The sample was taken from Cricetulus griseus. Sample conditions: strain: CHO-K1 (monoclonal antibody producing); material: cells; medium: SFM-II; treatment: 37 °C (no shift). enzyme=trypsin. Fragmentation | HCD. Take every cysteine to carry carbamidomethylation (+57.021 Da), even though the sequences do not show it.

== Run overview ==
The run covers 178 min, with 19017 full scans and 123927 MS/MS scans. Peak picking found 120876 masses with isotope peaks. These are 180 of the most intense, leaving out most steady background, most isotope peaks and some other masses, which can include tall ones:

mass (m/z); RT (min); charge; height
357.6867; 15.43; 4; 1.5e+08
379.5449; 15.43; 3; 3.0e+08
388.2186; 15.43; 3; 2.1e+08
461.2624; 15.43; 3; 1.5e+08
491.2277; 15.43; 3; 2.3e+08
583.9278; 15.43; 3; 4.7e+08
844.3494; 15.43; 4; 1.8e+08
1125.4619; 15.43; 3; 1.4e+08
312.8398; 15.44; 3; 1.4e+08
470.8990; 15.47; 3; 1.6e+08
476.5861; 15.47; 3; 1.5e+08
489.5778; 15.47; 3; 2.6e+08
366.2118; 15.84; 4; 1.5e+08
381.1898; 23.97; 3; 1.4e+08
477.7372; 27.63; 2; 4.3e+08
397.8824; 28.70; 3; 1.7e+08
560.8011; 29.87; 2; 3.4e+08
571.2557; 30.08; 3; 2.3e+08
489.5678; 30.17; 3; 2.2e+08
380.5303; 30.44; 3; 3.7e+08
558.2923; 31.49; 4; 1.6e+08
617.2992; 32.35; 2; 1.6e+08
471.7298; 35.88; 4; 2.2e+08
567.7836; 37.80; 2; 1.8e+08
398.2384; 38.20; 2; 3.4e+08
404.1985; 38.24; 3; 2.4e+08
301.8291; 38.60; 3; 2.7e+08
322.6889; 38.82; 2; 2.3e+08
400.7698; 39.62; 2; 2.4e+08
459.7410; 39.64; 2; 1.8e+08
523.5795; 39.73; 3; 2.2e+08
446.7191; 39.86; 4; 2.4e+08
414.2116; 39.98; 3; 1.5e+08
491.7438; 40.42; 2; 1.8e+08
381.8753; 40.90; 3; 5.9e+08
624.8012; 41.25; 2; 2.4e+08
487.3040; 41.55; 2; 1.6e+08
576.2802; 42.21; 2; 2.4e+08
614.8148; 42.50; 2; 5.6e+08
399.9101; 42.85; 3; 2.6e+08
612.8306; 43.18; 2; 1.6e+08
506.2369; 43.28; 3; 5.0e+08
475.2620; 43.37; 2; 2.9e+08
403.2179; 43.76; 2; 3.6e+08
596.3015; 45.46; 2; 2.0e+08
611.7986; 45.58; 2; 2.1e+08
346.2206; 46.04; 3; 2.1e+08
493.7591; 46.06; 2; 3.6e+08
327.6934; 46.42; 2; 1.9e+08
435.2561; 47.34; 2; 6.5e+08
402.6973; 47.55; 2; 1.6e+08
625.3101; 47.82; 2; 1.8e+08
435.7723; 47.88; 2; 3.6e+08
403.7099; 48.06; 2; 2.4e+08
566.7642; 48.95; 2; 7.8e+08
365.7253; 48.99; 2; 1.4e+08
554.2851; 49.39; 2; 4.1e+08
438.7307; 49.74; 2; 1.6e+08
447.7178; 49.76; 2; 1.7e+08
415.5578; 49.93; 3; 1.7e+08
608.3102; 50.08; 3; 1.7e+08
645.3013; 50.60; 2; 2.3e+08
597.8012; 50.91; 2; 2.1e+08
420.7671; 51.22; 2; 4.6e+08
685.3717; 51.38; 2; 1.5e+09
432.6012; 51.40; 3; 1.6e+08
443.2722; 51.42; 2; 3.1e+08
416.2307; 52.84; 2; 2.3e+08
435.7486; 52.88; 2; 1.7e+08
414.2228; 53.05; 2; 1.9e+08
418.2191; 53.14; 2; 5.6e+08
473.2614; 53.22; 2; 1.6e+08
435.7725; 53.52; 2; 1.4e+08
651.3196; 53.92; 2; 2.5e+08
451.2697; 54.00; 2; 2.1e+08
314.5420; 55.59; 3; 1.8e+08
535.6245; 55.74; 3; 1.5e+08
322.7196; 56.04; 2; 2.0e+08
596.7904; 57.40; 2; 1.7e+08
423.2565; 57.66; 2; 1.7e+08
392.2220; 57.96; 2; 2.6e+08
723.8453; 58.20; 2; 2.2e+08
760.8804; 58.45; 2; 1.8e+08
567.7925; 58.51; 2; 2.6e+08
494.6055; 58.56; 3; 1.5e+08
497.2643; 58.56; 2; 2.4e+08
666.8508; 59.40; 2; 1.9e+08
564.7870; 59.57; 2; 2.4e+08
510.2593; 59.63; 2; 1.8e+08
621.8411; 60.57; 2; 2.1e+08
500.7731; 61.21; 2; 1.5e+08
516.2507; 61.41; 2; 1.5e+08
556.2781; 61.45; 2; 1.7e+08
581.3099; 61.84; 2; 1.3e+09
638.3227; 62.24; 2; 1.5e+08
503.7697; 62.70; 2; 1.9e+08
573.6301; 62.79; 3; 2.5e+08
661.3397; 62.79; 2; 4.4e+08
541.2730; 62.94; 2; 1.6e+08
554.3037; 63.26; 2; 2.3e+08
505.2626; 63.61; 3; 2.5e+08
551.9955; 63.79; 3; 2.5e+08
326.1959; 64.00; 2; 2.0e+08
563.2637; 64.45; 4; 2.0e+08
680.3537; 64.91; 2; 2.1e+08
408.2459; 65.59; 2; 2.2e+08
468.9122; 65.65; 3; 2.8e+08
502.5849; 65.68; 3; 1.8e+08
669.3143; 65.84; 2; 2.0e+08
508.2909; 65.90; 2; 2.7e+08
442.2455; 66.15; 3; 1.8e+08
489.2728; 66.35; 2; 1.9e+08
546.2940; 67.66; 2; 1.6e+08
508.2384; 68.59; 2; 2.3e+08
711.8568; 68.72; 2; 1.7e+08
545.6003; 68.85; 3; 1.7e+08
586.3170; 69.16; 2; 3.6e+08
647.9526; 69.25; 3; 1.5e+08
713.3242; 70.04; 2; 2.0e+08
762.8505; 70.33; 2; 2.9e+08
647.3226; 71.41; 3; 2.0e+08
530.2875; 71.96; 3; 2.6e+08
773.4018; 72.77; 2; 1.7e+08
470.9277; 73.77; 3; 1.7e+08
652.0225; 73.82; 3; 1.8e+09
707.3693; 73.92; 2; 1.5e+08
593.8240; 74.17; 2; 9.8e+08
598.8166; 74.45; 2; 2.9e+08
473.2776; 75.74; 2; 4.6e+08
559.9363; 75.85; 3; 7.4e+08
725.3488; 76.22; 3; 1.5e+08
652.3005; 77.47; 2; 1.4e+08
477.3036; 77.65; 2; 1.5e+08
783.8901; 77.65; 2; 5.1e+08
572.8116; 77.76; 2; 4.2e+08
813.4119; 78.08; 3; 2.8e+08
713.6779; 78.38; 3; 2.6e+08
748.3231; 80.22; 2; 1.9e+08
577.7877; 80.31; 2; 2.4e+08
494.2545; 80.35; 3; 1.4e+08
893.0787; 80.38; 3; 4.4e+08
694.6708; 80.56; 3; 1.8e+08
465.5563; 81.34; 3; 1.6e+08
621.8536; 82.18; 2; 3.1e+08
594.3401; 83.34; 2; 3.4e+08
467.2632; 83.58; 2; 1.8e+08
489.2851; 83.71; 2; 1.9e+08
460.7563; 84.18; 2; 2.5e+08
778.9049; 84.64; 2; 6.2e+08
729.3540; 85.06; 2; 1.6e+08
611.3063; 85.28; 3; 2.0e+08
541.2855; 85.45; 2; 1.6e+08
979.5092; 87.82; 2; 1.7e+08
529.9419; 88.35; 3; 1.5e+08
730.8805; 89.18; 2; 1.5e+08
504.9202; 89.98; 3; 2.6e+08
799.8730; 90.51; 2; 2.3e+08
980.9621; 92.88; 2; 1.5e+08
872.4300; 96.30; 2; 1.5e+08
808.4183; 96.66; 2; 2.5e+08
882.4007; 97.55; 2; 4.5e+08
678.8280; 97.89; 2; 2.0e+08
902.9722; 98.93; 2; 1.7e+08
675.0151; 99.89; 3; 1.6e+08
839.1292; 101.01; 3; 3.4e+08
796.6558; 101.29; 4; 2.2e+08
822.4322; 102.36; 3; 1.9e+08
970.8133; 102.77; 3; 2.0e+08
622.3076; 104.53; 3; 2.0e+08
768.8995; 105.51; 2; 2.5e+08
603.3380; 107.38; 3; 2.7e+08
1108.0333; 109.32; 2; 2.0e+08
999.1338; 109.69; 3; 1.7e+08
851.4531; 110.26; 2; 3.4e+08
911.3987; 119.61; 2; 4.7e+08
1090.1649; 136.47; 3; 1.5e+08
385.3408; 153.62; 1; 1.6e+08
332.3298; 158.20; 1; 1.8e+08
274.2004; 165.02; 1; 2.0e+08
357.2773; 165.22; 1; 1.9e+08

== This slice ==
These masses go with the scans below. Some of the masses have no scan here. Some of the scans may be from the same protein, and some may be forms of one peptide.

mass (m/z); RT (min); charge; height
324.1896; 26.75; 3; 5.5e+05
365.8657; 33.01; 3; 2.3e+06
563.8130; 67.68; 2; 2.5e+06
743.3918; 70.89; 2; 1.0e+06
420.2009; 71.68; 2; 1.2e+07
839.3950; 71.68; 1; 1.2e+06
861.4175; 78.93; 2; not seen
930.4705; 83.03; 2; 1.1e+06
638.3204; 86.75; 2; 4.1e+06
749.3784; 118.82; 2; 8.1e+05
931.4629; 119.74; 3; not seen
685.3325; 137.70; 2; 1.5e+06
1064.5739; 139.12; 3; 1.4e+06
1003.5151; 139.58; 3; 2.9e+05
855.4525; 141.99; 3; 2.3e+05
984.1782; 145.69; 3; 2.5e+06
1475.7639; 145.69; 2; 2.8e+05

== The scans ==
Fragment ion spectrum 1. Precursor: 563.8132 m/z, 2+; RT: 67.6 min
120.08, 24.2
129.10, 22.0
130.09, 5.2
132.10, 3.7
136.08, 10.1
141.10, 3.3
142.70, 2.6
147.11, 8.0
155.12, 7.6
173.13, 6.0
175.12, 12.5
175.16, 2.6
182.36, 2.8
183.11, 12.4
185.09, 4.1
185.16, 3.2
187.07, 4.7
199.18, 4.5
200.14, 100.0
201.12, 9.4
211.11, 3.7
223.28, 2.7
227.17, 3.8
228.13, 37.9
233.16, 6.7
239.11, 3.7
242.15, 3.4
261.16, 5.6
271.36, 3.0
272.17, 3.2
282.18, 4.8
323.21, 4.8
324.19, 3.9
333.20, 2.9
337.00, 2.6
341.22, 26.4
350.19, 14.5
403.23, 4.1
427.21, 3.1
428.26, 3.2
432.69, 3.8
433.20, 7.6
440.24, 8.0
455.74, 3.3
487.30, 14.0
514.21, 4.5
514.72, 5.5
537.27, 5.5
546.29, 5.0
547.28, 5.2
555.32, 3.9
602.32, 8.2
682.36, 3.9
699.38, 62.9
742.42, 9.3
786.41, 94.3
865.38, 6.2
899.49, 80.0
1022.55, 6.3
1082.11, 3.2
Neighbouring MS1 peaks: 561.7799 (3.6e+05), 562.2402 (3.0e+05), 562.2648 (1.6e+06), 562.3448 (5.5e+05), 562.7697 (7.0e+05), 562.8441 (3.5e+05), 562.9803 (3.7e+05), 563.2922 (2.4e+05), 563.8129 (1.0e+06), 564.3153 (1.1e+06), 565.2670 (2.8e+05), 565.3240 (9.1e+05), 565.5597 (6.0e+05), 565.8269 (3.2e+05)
Candidate sequences: no confident match

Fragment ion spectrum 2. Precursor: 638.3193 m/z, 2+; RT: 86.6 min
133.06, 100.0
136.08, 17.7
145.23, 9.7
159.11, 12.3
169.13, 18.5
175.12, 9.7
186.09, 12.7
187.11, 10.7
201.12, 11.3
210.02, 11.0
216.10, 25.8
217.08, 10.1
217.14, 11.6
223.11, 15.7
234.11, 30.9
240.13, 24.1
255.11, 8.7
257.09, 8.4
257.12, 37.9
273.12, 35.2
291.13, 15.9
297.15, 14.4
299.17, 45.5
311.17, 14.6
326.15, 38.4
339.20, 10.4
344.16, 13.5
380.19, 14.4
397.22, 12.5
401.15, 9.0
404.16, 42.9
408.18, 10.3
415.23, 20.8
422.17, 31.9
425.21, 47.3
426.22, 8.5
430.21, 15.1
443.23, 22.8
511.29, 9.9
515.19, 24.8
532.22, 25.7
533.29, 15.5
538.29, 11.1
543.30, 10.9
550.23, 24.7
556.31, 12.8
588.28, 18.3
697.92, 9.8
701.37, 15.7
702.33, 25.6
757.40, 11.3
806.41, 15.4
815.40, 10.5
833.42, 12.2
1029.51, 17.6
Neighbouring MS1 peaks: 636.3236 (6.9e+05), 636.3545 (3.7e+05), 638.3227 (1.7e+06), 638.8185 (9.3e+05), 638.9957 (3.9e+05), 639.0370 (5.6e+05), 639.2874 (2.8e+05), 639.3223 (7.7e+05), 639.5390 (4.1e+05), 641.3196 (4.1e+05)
Candidate sequences:
#1 AGQSVIGLQMGTN - high
From: Calponin (Cnn3, A0A3L7IED2)
What each peak is: y1 = 133.06, SV-CO internal = 159.11, GQ internal = 186.09, SV internal = 187.11, y2-H2O = 216.10, y2-NH3 = 217.08, y2 = 234.11, b3 = 257.12, y3-H2O = 273.12, y3 = 291.13, GLQ internal = 299.17, b4-H2O = 326.15, b4 = 344.16, y4-H2O = 404.16, a5 = 415.23, y4 = 422.17, b5-H2O = 425.21, GLQM internal = 430.21, b5 = 443.23, y5-H2O = 532.22, b6-H2O = 538.29, y5 = 550.23, b6 = 556.31, y7-H2O = 702.33, y8-H2O = 815.40, y8 = 833.42

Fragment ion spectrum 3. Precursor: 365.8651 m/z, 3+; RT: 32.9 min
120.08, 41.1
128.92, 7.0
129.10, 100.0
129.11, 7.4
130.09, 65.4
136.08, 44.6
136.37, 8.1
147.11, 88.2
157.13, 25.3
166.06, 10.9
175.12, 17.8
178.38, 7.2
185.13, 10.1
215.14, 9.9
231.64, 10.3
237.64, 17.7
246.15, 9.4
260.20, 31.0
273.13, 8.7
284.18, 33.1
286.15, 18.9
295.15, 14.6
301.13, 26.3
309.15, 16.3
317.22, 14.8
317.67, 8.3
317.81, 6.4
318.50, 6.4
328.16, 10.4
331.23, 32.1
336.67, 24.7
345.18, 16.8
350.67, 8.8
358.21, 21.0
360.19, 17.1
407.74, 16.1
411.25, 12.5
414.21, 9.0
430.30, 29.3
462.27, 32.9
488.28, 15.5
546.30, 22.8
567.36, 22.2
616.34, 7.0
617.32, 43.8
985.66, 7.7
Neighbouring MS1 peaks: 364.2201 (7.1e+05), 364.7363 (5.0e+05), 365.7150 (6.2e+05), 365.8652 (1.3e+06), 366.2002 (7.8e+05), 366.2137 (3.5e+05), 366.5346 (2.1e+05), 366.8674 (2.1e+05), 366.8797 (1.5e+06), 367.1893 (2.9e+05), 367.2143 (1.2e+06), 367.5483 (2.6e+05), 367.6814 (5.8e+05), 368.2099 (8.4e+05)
Candidate sequences:
#1 KKDFDMALK - high
From: Stress-induced-phosphoprotein 1 (STIP1, O54981)
What each peak is: F immonium = 120.08, b2^2 = 129.10, y1-NH3 = 130.09, y1 = 147.11, AL-CO internal = 157.13, AL internal = 185.13, y4^2 = 231.64, y2 = 260.20, b5-NH3^2 = 309.15, b5^2 = 317.67, y3 = 331.23, precursor-NH3^3 = 360.19, y4 = 462.27

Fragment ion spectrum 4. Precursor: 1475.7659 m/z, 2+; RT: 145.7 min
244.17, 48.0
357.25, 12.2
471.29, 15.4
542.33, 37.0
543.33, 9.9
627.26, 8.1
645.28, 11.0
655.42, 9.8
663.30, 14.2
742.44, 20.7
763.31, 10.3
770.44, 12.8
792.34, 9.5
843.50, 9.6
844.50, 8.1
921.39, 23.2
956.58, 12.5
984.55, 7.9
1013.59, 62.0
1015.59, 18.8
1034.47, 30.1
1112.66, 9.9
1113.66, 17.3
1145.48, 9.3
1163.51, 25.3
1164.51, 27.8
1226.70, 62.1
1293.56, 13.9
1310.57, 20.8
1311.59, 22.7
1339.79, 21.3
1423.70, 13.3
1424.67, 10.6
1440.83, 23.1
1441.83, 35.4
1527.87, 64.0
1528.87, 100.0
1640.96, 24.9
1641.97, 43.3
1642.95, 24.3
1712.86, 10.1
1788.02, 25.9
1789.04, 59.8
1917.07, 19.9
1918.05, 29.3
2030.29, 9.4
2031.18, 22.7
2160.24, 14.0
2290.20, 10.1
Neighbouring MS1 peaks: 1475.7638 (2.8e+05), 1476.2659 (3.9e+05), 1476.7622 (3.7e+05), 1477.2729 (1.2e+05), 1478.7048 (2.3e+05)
Candidate sequences:
#1 GLTDEFEELEFLSTINVGLTSIANLPK - high
From: Acidic leucine-rich nuclear phosphoprotein 32 family member (Anp32a, A0A8C2QN80)
What each peak is: y2 = 244.17, y3 = 357.25, y4 = 471.29, y5 = 542.33, b6-H2O = 645.28, y6 = 655.42, b6 = 663.30, y7 = 742.44, b7 = 792.34, y8 = 843.50, b8 = 921.39, y9 = 956.58, y10 = 1013.59, y19^2 = 1015.59, b9 = 1034.47, y11 = 1112.66, b10-H2O = 1145.48, b10 = 1163.51, b10+i = 1164.51, y12 = 1226.70, b11 = 1310.57, y13 = 1339.79, y14 = 1440.83, y14+i = 1441.83, y15 = 1527.87, y15+i = 1528.87, y16 = 1640.96, y16+i = 1641.97, y17 = 1788.02, y18 = 1917.07

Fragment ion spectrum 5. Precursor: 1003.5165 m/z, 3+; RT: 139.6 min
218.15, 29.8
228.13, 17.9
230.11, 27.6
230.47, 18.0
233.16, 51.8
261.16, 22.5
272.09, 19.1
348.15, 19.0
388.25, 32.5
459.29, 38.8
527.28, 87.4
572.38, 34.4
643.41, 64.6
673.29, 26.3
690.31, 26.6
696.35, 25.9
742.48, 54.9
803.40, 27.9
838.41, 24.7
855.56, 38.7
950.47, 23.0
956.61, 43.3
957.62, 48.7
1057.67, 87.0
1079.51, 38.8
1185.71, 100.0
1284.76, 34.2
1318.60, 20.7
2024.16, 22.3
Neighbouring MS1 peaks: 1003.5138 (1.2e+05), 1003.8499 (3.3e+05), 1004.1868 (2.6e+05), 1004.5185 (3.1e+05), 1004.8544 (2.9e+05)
Candidate sequences:
#1 IFEANDLFENGNMTQVQTTLVALAGLAK - high
From: Calponin (Cnn3, A0A3L7IED2)
What each peak is: y2 = 218.15, QV internal = 228.13, TQ internal = 230.11, a2 = 233.16, b2 = 261.16, y4 = 388.25, y5 = 459.29, y6 = 572.38, y7 = 643.41, b6-NH3 = 673.29, b6 = 690.31, y8 = 742.48, b7 = 803.40, y9 = 855.56, b8 = 950.47, y10 = 956.61, y11 = 1057.67, b9 = 1079.51, y12 = 1185.71

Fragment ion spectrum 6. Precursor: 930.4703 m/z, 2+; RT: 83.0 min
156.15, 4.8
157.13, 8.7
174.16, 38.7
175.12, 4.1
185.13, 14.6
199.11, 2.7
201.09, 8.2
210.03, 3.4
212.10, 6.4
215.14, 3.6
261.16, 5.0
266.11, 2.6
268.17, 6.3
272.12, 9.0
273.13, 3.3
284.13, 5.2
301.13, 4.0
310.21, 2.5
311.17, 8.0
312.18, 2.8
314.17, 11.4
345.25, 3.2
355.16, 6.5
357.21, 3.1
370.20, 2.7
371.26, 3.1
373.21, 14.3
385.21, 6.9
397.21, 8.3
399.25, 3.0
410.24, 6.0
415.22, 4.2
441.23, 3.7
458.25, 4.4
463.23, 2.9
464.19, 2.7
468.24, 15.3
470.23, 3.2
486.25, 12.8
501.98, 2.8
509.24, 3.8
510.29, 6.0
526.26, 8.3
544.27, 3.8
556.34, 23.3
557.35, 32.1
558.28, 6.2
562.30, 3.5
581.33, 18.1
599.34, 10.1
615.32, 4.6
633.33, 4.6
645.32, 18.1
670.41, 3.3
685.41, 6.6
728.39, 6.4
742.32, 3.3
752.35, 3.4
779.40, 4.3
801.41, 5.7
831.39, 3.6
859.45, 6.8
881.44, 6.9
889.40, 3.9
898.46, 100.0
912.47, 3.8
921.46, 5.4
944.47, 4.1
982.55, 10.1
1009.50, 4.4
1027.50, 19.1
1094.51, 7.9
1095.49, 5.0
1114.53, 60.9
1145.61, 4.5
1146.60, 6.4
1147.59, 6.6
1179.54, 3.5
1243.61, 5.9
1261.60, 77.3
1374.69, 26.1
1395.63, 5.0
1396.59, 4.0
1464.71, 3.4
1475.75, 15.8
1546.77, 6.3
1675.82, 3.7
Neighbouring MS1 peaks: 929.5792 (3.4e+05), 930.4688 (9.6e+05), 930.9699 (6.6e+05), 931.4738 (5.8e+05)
Candidate sequences:
#1 LAEATLFSEPGVSANPEK - high
From: AP2-associated protein kinase 1 (Aak1, A0A9J7GFS3)
What each peak is: a2 = 157.13, b2 = 185.13, AE internal = 201.09, NP internal = 212.10, TL internal = 215.14, LF internal = 261.16, EPG-H2O internal = 266.11, AEA internal = 272.12, EPG internal = 284.13, b3 = 314.17, y3 = 373.21, b4 = 385.21, EATL internal = 415.22, b5-H2O = 468.24, y4-NH3 = 470.23, b5 = 486.25, PGVSAN internal = 526.26, y5 = 558.28, b6-H2O = 581.33, b6 = 599.34, y6 = 645.32, b7-H2O = 728.39, y8 = 801.41, y9-NH3 = 881.44, y9 = 898.46, precursor-H2O^2 = 921.46, b9-H2O = 944.47, y10-H2O = 1009.50, y10 = 1027.50, y11 = 1114.53, y12 = 1261.60, y13 = 1374.69, y14 = 1475.75, y15 = 1546.77, y16 = 1675.82

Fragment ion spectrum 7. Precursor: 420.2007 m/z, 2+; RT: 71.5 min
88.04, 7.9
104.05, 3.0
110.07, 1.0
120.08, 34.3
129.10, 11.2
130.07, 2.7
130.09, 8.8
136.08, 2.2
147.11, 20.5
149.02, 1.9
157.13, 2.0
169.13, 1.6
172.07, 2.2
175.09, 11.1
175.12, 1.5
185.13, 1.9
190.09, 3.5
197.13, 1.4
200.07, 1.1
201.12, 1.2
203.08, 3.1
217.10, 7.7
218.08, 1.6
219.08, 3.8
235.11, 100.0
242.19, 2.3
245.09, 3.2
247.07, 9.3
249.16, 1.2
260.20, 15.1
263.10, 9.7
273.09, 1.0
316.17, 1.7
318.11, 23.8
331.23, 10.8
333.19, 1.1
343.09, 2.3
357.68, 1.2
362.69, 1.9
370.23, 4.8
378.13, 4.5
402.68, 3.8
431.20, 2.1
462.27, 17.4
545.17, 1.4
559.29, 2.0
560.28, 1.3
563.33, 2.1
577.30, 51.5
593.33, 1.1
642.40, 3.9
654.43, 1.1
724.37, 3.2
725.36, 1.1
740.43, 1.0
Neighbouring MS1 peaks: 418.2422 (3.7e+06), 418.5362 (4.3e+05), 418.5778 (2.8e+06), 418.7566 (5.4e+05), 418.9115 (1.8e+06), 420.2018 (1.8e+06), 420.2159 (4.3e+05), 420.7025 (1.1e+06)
Relative to scan 3, the neutral mass is about 256.19 Da lighter. The peaks in common include that scan's y1, y2, y3 and y4.
Candidate sequences:
#1 DFDMALK - high
From: Stress-induced-phosphoprotein 1 (STIP1, O54981)
What each peak is: a1 = 88.04, M immonium = 104.05, F immonium = 120.08, y1-H2O = 129.10, y1-NH3 = 130.09, y1 = 147.11, AL-CO internal = 157.13, AL internal = 185.13, MA internal = 203.08, DM-CO internal = 219.08, a2 = 235.11, y2-H2O = 242.19, b2-H2O = 245.09, DM internal = 247.07, y2 = 260.20, b2 = 263.10, MAL internal = 316.17, DMA internal = 318.11, y3 = 331.23, y6^2 = 362.69, b3 = 378.13, DMAL internal = 431.20, y4 = 462.27, y5-H2O = 559.29, y5-NH3 = 560.28, y5 = 577.30, y6 = 724.37

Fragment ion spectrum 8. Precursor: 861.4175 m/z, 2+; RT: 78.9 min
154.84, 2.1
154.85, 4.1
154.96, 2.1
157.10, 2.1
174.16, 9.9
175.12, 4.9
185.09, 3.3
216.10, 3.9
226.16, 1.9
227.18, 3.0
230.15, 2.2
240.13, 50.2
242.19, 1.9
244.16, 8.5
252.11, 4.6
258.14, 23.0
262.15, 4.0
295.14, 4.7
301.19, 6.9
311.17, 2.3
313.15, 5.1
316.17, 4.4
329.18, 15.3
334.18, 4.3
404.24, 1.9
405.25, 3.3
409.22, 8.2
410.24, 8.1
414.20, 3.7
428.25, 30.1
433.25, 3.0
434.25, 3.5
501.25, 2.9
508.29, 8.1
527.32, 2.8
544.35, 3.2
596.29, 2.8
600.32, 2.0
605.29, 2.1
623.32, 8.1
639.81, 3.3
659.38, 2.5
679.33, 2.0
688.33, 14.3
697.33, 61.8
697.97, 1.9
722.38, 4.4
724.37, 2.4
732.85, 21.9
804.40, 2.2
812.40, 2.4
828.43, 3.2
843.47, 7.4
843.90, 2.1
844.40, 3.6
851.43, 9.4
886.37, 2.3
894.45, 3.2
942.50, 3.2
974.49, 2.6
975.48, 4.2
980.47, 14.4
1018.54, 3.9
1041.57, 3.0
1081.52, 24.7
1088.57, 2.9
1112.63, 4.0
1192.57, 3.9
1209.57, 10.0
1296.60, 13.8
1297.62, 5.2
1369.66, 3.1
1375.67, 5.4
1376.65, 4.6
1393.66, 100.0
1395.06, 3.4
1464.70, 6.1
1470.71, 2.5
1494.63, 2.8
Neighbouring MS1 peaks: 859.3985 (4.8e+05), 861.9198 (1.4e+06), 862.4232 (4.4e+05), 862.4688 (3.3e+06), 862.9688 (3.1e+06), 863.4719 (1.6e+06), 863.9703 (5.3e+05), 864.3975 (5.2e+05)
Candidate sequences:
#1 GSLAPSQTEEVDVFSR - high
From: AP2-associated protein kinase 1 (Aak1, A0A9J7GFS3)
What each peak is: PS-CO internal = 157.10, y1 = 175.12, PS internal = 185.09, SQ internal = 216.10, a3 = 230.15, b3-H2O = 240.13, b3 = 258.14, y2 = 262.15, PSQ-H2O internal = 295.14, a4 = 301.19, b4-H2O = 311.17, PSQ internal = 313.15, VFS-H2O internal = 316.17, b4 = 329.18, VFS internal = 334.18, y3 = 409.22, PSQT internal = 414.20, y4 = 508.29, y10-H2O^2 = 596.29, y10^2 = 605.29, y5 = 623.32, y11-H2O^2 = 639.81, y12-H2O^2 = 688.33, y12^2 = 697.33, y6 = 722.38, b8-H2O = 724.37, y13^2 = 732.85, y7 = 851.43, y8 = 980.47, y9 = 1081.52, y10 = 1209.57, y11 = 1296.60, y12 = 1393.66, y13 = 1464.70

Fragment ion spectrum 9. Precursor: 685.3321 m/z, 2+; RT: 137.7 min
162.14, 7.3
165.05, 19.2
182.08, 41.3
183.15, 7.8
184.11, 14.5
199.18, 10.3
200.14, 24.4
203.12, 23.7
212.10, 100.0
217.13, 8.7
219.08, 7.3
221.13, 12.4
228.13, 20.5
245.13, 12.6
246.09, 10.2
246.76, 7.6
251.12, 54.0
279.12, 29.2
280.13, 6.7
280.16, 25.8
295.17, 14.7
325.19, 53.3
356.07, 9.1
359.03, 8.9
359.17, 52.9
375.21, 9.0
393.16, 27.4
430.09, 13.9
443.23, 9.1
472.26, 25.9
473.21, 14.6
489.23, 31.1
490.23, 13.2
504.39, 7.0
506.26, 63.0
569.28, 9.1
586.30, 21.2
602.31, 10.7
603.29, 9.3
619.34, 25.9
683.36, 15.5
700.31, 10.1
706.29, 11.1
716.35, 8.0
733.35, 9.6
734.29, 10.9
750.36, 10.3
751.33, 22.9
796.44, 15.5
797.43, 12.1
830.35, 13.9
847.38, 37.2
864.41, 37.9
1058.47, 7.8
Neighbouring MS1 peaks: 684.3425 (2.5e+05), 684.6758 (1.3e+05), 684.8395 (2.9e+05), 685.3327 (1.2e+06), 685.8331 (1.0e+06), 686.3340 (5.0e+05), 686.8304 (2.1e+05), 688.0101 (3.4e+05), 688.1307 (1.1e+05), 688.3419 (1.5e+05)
Candidate sequences:
#1 FMNPFNLPNLY - high
From: Stress-induced-phosphoprotein 1 (STIP1, O54981)
What each peak is: y1 = 182.08, a2 = 251.12, b2 = 279.12, y2 = 295.17, NLP internal = 325.19, NPF internal = 359.17, b3 = 393.16, PFNL internal = 472.26, y4-NH3 = 489.23, y4 = 506.26, y5-NH3 = 602.31, y5 = 619.34, y6-NH3 = 716.35, b6-NH3 = 734.29, b6 = 751.33, b7-NH3 = 847.38, b7 = 864.41, b9-NH3 = 1058.47

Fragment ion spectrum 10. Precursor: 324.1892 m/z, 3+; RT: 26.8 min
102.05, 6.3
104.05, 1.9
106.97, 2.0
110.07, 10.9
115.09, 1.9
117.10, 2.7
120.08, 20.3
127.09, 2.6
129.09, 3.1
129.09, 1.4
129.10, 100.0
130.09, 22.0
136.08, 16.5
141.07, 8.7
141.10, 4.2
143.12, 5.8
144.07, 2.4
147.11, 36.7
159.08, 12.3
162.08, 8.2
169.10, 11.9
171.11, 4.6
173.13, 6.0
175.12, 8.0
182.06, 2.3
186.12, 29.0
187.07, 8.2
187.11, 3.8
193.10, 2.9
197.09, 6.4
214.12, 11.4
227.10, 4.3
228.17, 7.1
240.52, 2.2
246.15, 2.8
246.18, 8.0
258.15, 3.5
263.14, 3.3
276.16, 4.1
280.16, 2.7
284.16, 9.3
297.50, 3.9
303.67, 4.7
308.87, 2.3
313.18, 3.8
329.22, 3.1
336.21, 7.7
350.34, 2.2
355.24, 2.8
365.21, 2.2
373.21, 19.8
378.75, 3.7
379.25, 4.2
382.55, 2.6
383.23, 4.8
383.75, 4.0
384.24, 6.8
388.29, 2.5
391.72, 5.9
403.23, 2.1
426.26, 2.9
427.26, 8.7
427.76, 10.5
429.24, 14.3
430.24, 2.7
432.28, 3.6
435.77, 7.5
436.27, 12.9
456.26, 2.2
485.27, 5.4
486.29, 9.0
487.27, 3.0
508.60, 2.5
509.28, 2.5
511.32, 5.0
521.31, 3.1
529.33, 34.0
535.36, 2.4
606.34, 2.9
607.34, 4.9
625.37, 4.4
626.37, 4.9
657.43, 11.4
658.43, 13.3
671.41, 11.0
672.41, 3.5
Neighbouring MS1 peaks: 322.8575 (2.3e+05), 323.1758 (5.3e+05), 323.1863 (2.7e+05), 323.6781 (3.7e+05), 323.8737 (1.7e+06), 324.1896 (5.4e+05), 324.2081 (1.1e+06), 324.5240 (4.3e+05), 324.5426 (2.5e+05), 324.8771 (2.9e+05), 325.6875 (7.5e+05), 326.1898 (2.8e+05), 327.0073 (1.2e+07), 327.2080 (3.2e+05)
Candidate sequences:
#1 LGEGKLPEK - high
From: AP2-associated protein kinase 1 (Aak1, A0A9J7GFS3)
What each peak is: E immonium = 102.05, y1-H2O = 129.10, y1-NH3 = 130.09, a2 = 143.12, y1 = 147.11, b2 = 171.11, y3^2 = 187.11, y2-H2O = 258.15, y2 = 276.16, y6^2 = 336.21, y3 = 373.21, y7-H2O^2 = 391.72, y8^2 = 429.24, b5 = 485.27, y4 = 486.29, y6 = 671.41
Further peaks fit a co-eluting peptide: VNVKPSVVK [z=3] - b2 = 214.12, y2 = 246.18, y4 = 432.28, y5 = 529.33, b6 = 625.37, y6 = 657.43

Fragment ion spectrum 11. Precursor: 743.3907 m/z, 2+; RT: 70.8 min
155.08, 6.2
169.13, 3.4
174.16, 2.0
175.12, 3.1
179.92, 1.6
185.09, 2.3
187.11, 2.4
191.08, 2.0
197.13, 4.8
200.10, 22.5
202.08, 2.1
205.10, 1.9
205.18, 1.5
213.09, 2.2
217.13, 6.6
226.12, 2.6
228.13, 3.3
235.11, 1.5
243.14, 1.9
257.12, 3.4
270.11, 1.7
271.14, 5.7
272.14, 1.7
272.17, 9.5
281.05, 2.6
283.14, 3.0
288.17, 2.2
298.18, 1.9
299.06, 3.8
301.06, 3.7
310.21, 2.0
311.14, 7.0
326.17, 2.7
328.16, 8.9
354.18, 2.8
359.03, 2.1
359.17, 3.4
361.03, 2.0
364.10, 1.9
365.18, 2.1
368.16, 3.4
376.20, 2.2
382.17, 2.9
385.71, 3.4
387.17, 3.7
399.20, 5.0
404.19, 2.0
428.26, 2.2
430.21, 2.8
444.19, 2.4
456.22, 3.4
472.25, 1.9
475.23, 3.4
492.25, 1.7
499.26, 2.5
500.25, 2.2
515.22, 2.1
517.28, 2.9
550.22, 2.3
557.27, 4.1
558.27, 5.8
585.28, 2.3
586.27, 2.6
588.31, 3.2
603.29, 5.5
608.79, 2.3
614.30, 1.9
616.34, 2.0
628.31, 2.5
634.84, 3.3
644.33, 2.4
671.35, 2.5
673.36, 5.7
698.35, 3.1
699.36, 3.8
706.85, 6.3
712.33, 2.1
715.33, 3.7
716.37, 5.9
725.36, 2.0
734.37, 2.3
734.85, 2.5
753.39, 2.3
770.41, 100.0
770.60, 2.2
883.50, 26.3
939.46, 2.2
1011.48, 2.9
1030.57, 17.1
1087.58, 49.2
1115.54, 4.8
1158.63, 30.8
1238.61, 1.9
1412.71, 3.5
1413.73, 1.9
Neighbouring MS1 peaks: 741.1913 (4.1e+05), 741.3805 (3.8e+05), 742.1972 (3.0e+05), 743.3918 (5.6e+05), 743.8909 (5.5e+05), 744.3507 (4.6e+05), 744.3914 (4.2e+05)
Candidate sequences:
#1 GAAQAGFLPGSTGVPR - high
From: Exocyst complex component 8 (Exoc8, A0A9J7FLH5)
What each peak is: PG internal = 155.08, VP-CO internal = 169.13, y1 = 175.12, VP internal = 197.13, b3 = 200.10, GF internal = 205.10, QAG internal = 257.12, AAQ internal = 271.14, y2 = 272.17, b4-NH3 = 311.14, b4 = 328.16, b5-NH3 = 382.17, y8^2 = 385.71, b5 = 399.20, QAGF internal = 404.19, y4 = 428.26, b6 = 456.22, b7-H2O = 585.28, b7-NH3 = 586.27, b7 = 603.29, y6 = 616.34, y13-H2O^2 = 634.84, y7 = 673.36, b8-H2O = 698.35, b8-NH3 = 699.36, b8 = 716.37, y8-NH3 = 753.39, y8 = 770.41, y9 = 883.50, b11-H2O = 939.46, y10 = 1030.57, y11 = 1087.58, b13 = 1115.54, y12 = 1158.63

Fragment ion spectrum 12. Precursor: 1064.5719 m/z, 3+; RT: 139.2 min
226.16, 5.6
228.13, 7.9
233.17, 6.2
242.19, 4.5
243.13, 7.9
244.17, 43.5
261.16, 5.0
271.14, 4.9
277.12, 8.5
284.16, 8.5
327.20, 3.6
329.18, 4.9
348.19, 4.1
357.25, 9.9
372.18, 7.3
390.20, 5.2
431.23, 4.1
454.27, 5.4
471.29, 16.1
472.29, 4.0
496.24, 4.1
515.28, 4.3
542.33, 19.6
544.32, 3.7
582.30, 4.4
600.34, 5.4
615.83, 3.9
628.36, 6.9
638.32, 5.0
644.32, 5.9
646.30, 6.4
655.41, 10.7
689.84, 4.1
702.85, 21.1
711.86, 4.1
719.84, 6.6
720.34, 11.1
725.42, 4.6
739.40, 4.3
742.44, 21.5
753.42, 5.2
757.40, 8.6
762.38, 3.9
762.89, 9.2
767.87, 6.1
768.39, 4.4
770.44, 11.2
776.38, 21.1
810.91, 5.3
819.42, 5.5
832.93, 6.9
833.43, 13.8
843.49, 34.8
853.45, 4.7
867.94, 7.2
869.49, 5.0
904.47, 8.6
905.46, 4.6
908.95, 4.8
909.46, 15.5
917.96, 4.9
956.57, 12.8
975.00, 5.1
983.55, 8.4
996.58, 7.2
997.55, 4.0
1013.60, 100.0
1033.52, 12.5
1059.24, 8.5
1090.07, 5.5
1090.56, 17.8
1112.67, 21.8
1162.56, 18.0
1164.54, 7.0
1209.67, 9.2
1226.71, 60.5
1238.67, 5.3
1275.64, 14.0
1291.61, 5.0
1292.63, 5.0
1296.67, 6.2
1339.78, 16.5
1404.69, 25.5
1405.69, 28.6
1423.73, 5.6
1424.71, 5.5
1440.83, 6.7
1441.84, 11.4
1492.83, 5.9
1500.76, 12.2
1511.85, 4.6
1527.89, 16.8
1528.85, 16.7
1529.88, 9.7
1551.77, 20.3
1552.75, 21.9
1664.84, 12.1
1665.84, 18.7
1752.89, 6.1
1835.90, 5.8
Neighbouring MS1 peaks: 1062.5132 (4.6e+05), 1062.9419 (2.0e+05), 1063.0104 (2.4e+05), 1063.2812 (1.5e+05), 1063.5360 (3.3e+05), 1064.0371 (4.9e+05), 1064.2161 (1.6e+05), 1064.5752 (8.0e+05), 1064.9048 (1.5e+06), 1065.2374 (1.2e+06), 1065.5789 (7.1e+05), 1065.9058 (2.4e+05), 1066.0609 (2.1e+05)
Compared with scan 4, the neutral mass is about 241.18 Da heavier. Recurring here: scan 4's y8, y9, y10, y11, y12, y13, y14 and y15. Moved by the same mass: that scan's b6 to 904.47 (b8 here), b7 to 1033.52 (b9 here), b8 to 1162.56 (b10 here), b9 to 1275.64 (b11 here), b10 to 1404.69 (b12 here).
Candidate sequences:
#1 IKGLTDEFEELEFLSTINVGLTSIANLPK - high
From: Acidic leucine-rich nuclear phosphoprotein 32 family member (Anp32a, A0A8C2QN80)
What each peak is: y2-H2O = 226.16, IN internal = 228.13, FL-CO internal = 233.17, b2 = 242.19, EL internal = 243.13, y2 = 244.17, FL internal = 261.16, NVG internal = 271.14, EF internal = 277.12, INV internal = 327.20, TIN internal = 329.18, FLS internal = 348.19, y3 = 357.25, EEL internal = 372.18, LEF internal = 390.20, y4-NH3 = 454.27, y4 = 471.29, y5 = 542.33, b6 = 628.36, b11^2 = 638.32, y6 = 655.41, b12^2 = 702.85, y7-NH3 = 725.42, b7-H2O = 739.40, y7 = 742.44, b7 = 757.40, b13-NH3^2 = 767.87, b13^2 = 776.38, b14^2 = 832.93, b14^2+i = 833.43, y8 = 843.49, b15-NH3^2 = 867.94, b8 = 904.47, b16-H2O^2 = 917.96, y9 = 956.57, b17-NH3^2 = 975.00, y10-NH3 = 996.58, y10 = 1013.60, b9 = 1033.52, b19^2 = 1090.07, y11 = 1112.67, b10 = 1162.56, y12-NH3 = 1209.67, y12 = 1226.71, b11 = 1275.64, y13 = 1339.78, b12 = 1404.69, b12+i = 1405.69, y14 = 1440.83, y14+i = 1441.84, y15 = 1527.89, b13 = 1551.77, b14 = 1664.84, b14+i = 1665.84, b16-NH3 = 1835.90

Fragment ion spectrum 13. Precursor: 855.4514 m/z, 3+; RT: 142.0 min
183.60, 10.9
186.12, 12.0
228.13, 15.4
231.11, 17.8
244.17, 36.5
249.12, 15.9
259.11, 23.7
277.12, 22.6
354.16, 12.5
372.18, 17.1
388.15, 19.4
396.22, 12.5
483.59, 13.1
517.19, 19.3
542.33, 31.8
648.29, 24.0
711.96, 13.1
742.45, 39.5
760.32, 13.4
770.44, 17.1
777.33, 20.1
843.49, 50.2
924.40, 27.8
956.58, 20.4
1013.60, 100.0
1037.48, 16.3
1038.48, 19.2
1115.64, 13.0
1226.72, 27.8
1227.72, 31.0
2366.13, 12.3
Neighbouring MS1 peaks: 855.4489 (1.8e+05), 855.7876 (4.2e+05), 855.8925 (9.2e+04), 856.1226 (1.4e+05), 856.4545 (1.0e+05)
Against scan 4, the neutral mass is about 386.18 Da lighter. Shared peaks include scan 4's y2, y5, y7, y8, y9, y10 and y12. Shifted by that mass: that scan's b6 to 277.12 (b2 here), b9 to 648.29 (b5 here), b10 to 777.33 (b6 here), b11 to 924.40 (b7 here).
Candidate sequences:
#1 EFEELEFLSTINVGLTSIANLPK - high
From: Acidic leucine-rich nuclear phosphoprotein 32 family member (Anp32a, A0A8C2QN80)
What each peak is: IN internal = 228.13, y2 = 244.17, a2 = 249.12, b2-H2O = 259.11, b2 = 277.12, EEL-H2O internal = 354.16, EEL internal = 372.18, b3-H2O = 388.15, b4-H2O = 517.19, y5 = 542.33, b5 = 648.29, y7 = 742.45, b6 = 777.33, y8 = 843.49, b7 = 924.40, y9 = 956.58, y10 = 1013.60, b8 = 1037.48, b8+i = 1038.48, y12 = 1226.72, y12+i = 1227.72

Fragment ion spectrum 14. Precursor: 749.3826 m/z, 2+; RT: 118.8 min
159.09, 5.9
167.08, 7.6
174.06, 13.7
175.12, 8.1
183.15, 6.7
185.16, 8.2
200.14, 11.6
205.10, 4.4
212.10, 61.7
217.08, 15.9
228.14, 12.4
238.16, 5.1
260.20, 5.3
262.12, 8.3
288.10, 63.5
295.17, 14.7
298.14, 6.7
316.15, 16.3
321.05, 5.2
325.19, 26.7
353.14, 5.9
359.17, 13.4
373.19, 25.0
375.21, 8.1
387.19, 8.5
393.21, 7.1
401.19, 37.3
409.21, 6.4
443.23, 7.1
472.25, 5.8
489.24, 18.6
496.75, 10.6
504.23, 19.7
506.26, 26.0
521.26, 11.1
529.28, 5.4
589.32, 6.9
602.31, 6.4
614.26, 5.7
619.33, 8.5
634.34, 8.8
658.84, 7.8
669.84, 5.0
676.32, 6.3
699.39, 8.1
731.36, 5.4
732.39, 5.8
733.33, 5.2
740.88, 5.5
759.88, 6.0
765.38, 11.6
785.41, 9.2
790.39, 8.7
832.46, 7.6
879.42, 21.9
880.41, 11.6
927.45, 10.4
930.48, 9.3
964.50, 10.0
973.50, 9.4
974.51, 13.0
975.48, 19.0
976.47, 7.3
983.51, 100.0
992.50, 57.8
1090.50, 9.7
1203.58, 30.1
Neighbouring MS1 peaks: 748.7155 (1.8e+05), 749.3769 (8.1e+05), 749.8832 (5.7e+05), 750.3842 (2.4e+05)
Compared with scan 9, the neutral mass is about 128.10 Da heavier. The peaks in common include scan 9's y2 and y4. Moved by the same mass: that scan's b3 to 521.26 (b4 here), b6 to 879.42 (b7 here), b7 to 992.50 (b8 here).
Candidate sequences:
#1 KFMNPFNLPNLY - high
From: Stress-induced-phosphoprotein 1 (STIP1, O54981)
What each peak is: y2 = 295.17, NLP internal = 325.19, NPF internal = 359.17, FNL internal = 375.21, y3 = 409.21, PFNL internal = 472.25, y4-NH3 = 489.24, b8^2 = 496.75, b4-NH3 = 504.23, y4 = 506.26, b4 = 521.26, b10^2 = 602.31, b11^2 = 658.84, precursor-NH3^2 = 740.88, b6 = 765.38, b7 = 879.42, b8-H2O = 974.51, b8-NH3 = 975.48, b8 = 992.50, b10 = 1203.58

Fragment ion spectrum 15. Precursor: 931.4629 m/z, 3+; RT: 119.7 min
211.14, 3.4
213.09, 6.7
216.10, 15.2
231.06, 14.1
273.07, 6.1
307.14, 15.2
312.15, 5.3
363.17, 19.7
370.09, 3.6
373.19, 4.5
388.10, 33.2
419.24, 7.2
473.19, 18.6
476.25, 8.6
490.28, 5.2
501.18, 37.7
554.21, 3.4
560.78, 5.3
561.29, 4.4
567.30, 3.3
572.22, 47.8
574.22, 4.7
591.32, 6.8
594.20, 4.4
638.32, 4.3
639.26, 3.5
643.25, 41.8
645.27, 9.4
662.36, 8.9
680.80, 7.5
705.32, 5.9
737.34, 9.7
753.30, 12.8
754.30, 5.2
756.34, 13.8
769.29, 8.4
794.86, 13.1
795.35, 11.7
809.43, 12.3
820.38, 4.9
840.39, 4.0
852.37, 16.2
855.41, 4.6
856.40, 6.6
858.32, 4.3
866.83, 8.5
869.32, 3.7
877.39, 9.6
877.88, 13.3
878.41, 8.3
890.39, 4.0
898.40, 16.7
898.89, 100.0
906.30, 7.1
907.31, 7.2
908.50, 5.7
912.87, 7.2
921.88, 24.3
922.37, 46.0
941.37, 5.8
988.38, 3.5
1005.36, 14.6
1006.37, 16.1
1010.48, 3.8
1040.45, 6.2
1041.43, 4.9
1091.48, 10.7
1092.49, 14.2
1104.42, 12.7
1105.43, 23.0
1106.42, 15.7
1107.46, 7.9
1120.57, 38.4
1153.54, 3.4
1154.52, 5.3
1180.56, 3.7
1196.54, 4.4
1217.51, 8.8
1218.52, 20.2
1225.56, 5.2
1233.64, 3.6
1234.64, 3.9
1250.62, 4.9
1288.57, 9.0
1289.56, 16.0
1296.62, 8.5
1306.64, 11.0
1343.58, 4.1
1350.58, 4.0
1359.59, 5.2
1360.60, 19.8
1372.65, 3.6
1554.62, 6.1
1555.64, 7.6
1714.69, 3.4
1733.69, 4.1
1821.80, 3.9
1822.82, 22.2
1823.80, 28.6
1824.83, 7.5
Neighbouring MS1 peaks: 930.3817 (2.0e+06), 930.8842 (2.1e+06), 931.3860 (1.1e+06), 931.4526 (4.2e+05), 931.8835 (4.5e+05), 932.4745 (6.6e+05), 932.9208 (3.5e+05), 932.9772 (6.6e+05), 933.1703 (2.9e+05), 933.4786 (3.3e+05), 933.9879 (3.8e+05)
Candidate sequences:
#1 SQFLPVNQQASDGLGEPDVFATAPFR picked at isotope +1 - fairly high
From: AP2-associated protein kinase 1 (Aak1, A0A9J7GFS3)
What each peak is: b2 = 216.10, b3 = 363.17, y3 = 419.24, b4 = 476.25, y4 = 490.28, y5 = 591.32, y6 = 662.36, y7 = 809.43, y8 = 908.50, y10 = 1120.57, y12 = 1306.64, b13 = 1372.65

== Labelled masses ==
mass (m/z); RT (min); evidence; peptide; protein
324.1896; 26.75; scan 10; LGEGKLPEK; Aak1
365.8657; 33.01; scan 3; KKDFDMALK; STIP1
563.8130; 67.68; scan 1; not assigned; -
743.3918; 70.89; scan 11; GAAQAGFLPGSTGVPR; Exoc8
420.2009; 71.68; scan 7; DFDMALK; STIP1
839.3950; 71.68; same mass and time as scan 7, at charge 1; DFDMALK; STIP1
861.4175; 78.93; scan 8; GSLAPSQTEEVDVFSR; Aak1
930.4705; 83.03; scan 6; LAEATLFSEPGVSANPEK; Aak1
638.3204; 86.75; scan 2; AGQSVIGLQMGTN; Cnn3
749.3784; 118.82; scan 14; KFMNPFNLPNLY; STIP1
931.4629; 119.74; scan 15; SQFLPVNQQASDGLGEPDVFATAPFR picked at isotope +1; Aak1
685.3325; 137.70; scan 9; FMNPFNLPNLY; STIP1
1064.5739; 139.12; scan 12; IKGLTDEFEELEFLSTINVGLTSIANLPK; Anp32a
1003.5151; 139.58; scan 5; IFEANDLFENGNMTQVQTTLVALAGLAK; Cnn3
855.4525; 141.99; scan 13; EFEELEFLSTINVGLTSIANLPK; Anp32a
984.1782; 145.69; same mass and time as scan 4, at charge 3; GLTDEFEELEFLSTINVGLTSIANLPK; Anp32a
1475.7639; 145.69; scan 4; GLTDEFEELEFLSTINVGLTSIANLPK; Anp32a

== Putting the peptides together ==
- Scans 2 and 5: 2 peptides of Calponin (Cnn3, A0A3L7IED2). These scans cover residues 103-130 and 159-171 of its 330 residues.
- Scans 3, 7, 9 and 14: 4 peptides of Stress-induced-phosphoprotein 1 (STIP1, O54981). These scans cover residues 123-134 and 238-246 of its 543 residues.
- Scans 4, 12 and 13: 3 peptides of Acidic leucine-rich nuclear phosphoprotein 32 family member (Anp32a, A0A8C2QN80). These scans cover residues 34-62 of its 247 residues.
- Scans 6, 8, 10 and 15: 4 peptides of AP2-associated protein kinase 1 (Aak1, A0A9J7GFS3). These scans cover residues 715-723, 961-978, 986-1011 and 1032-1047 of its 1232 residues.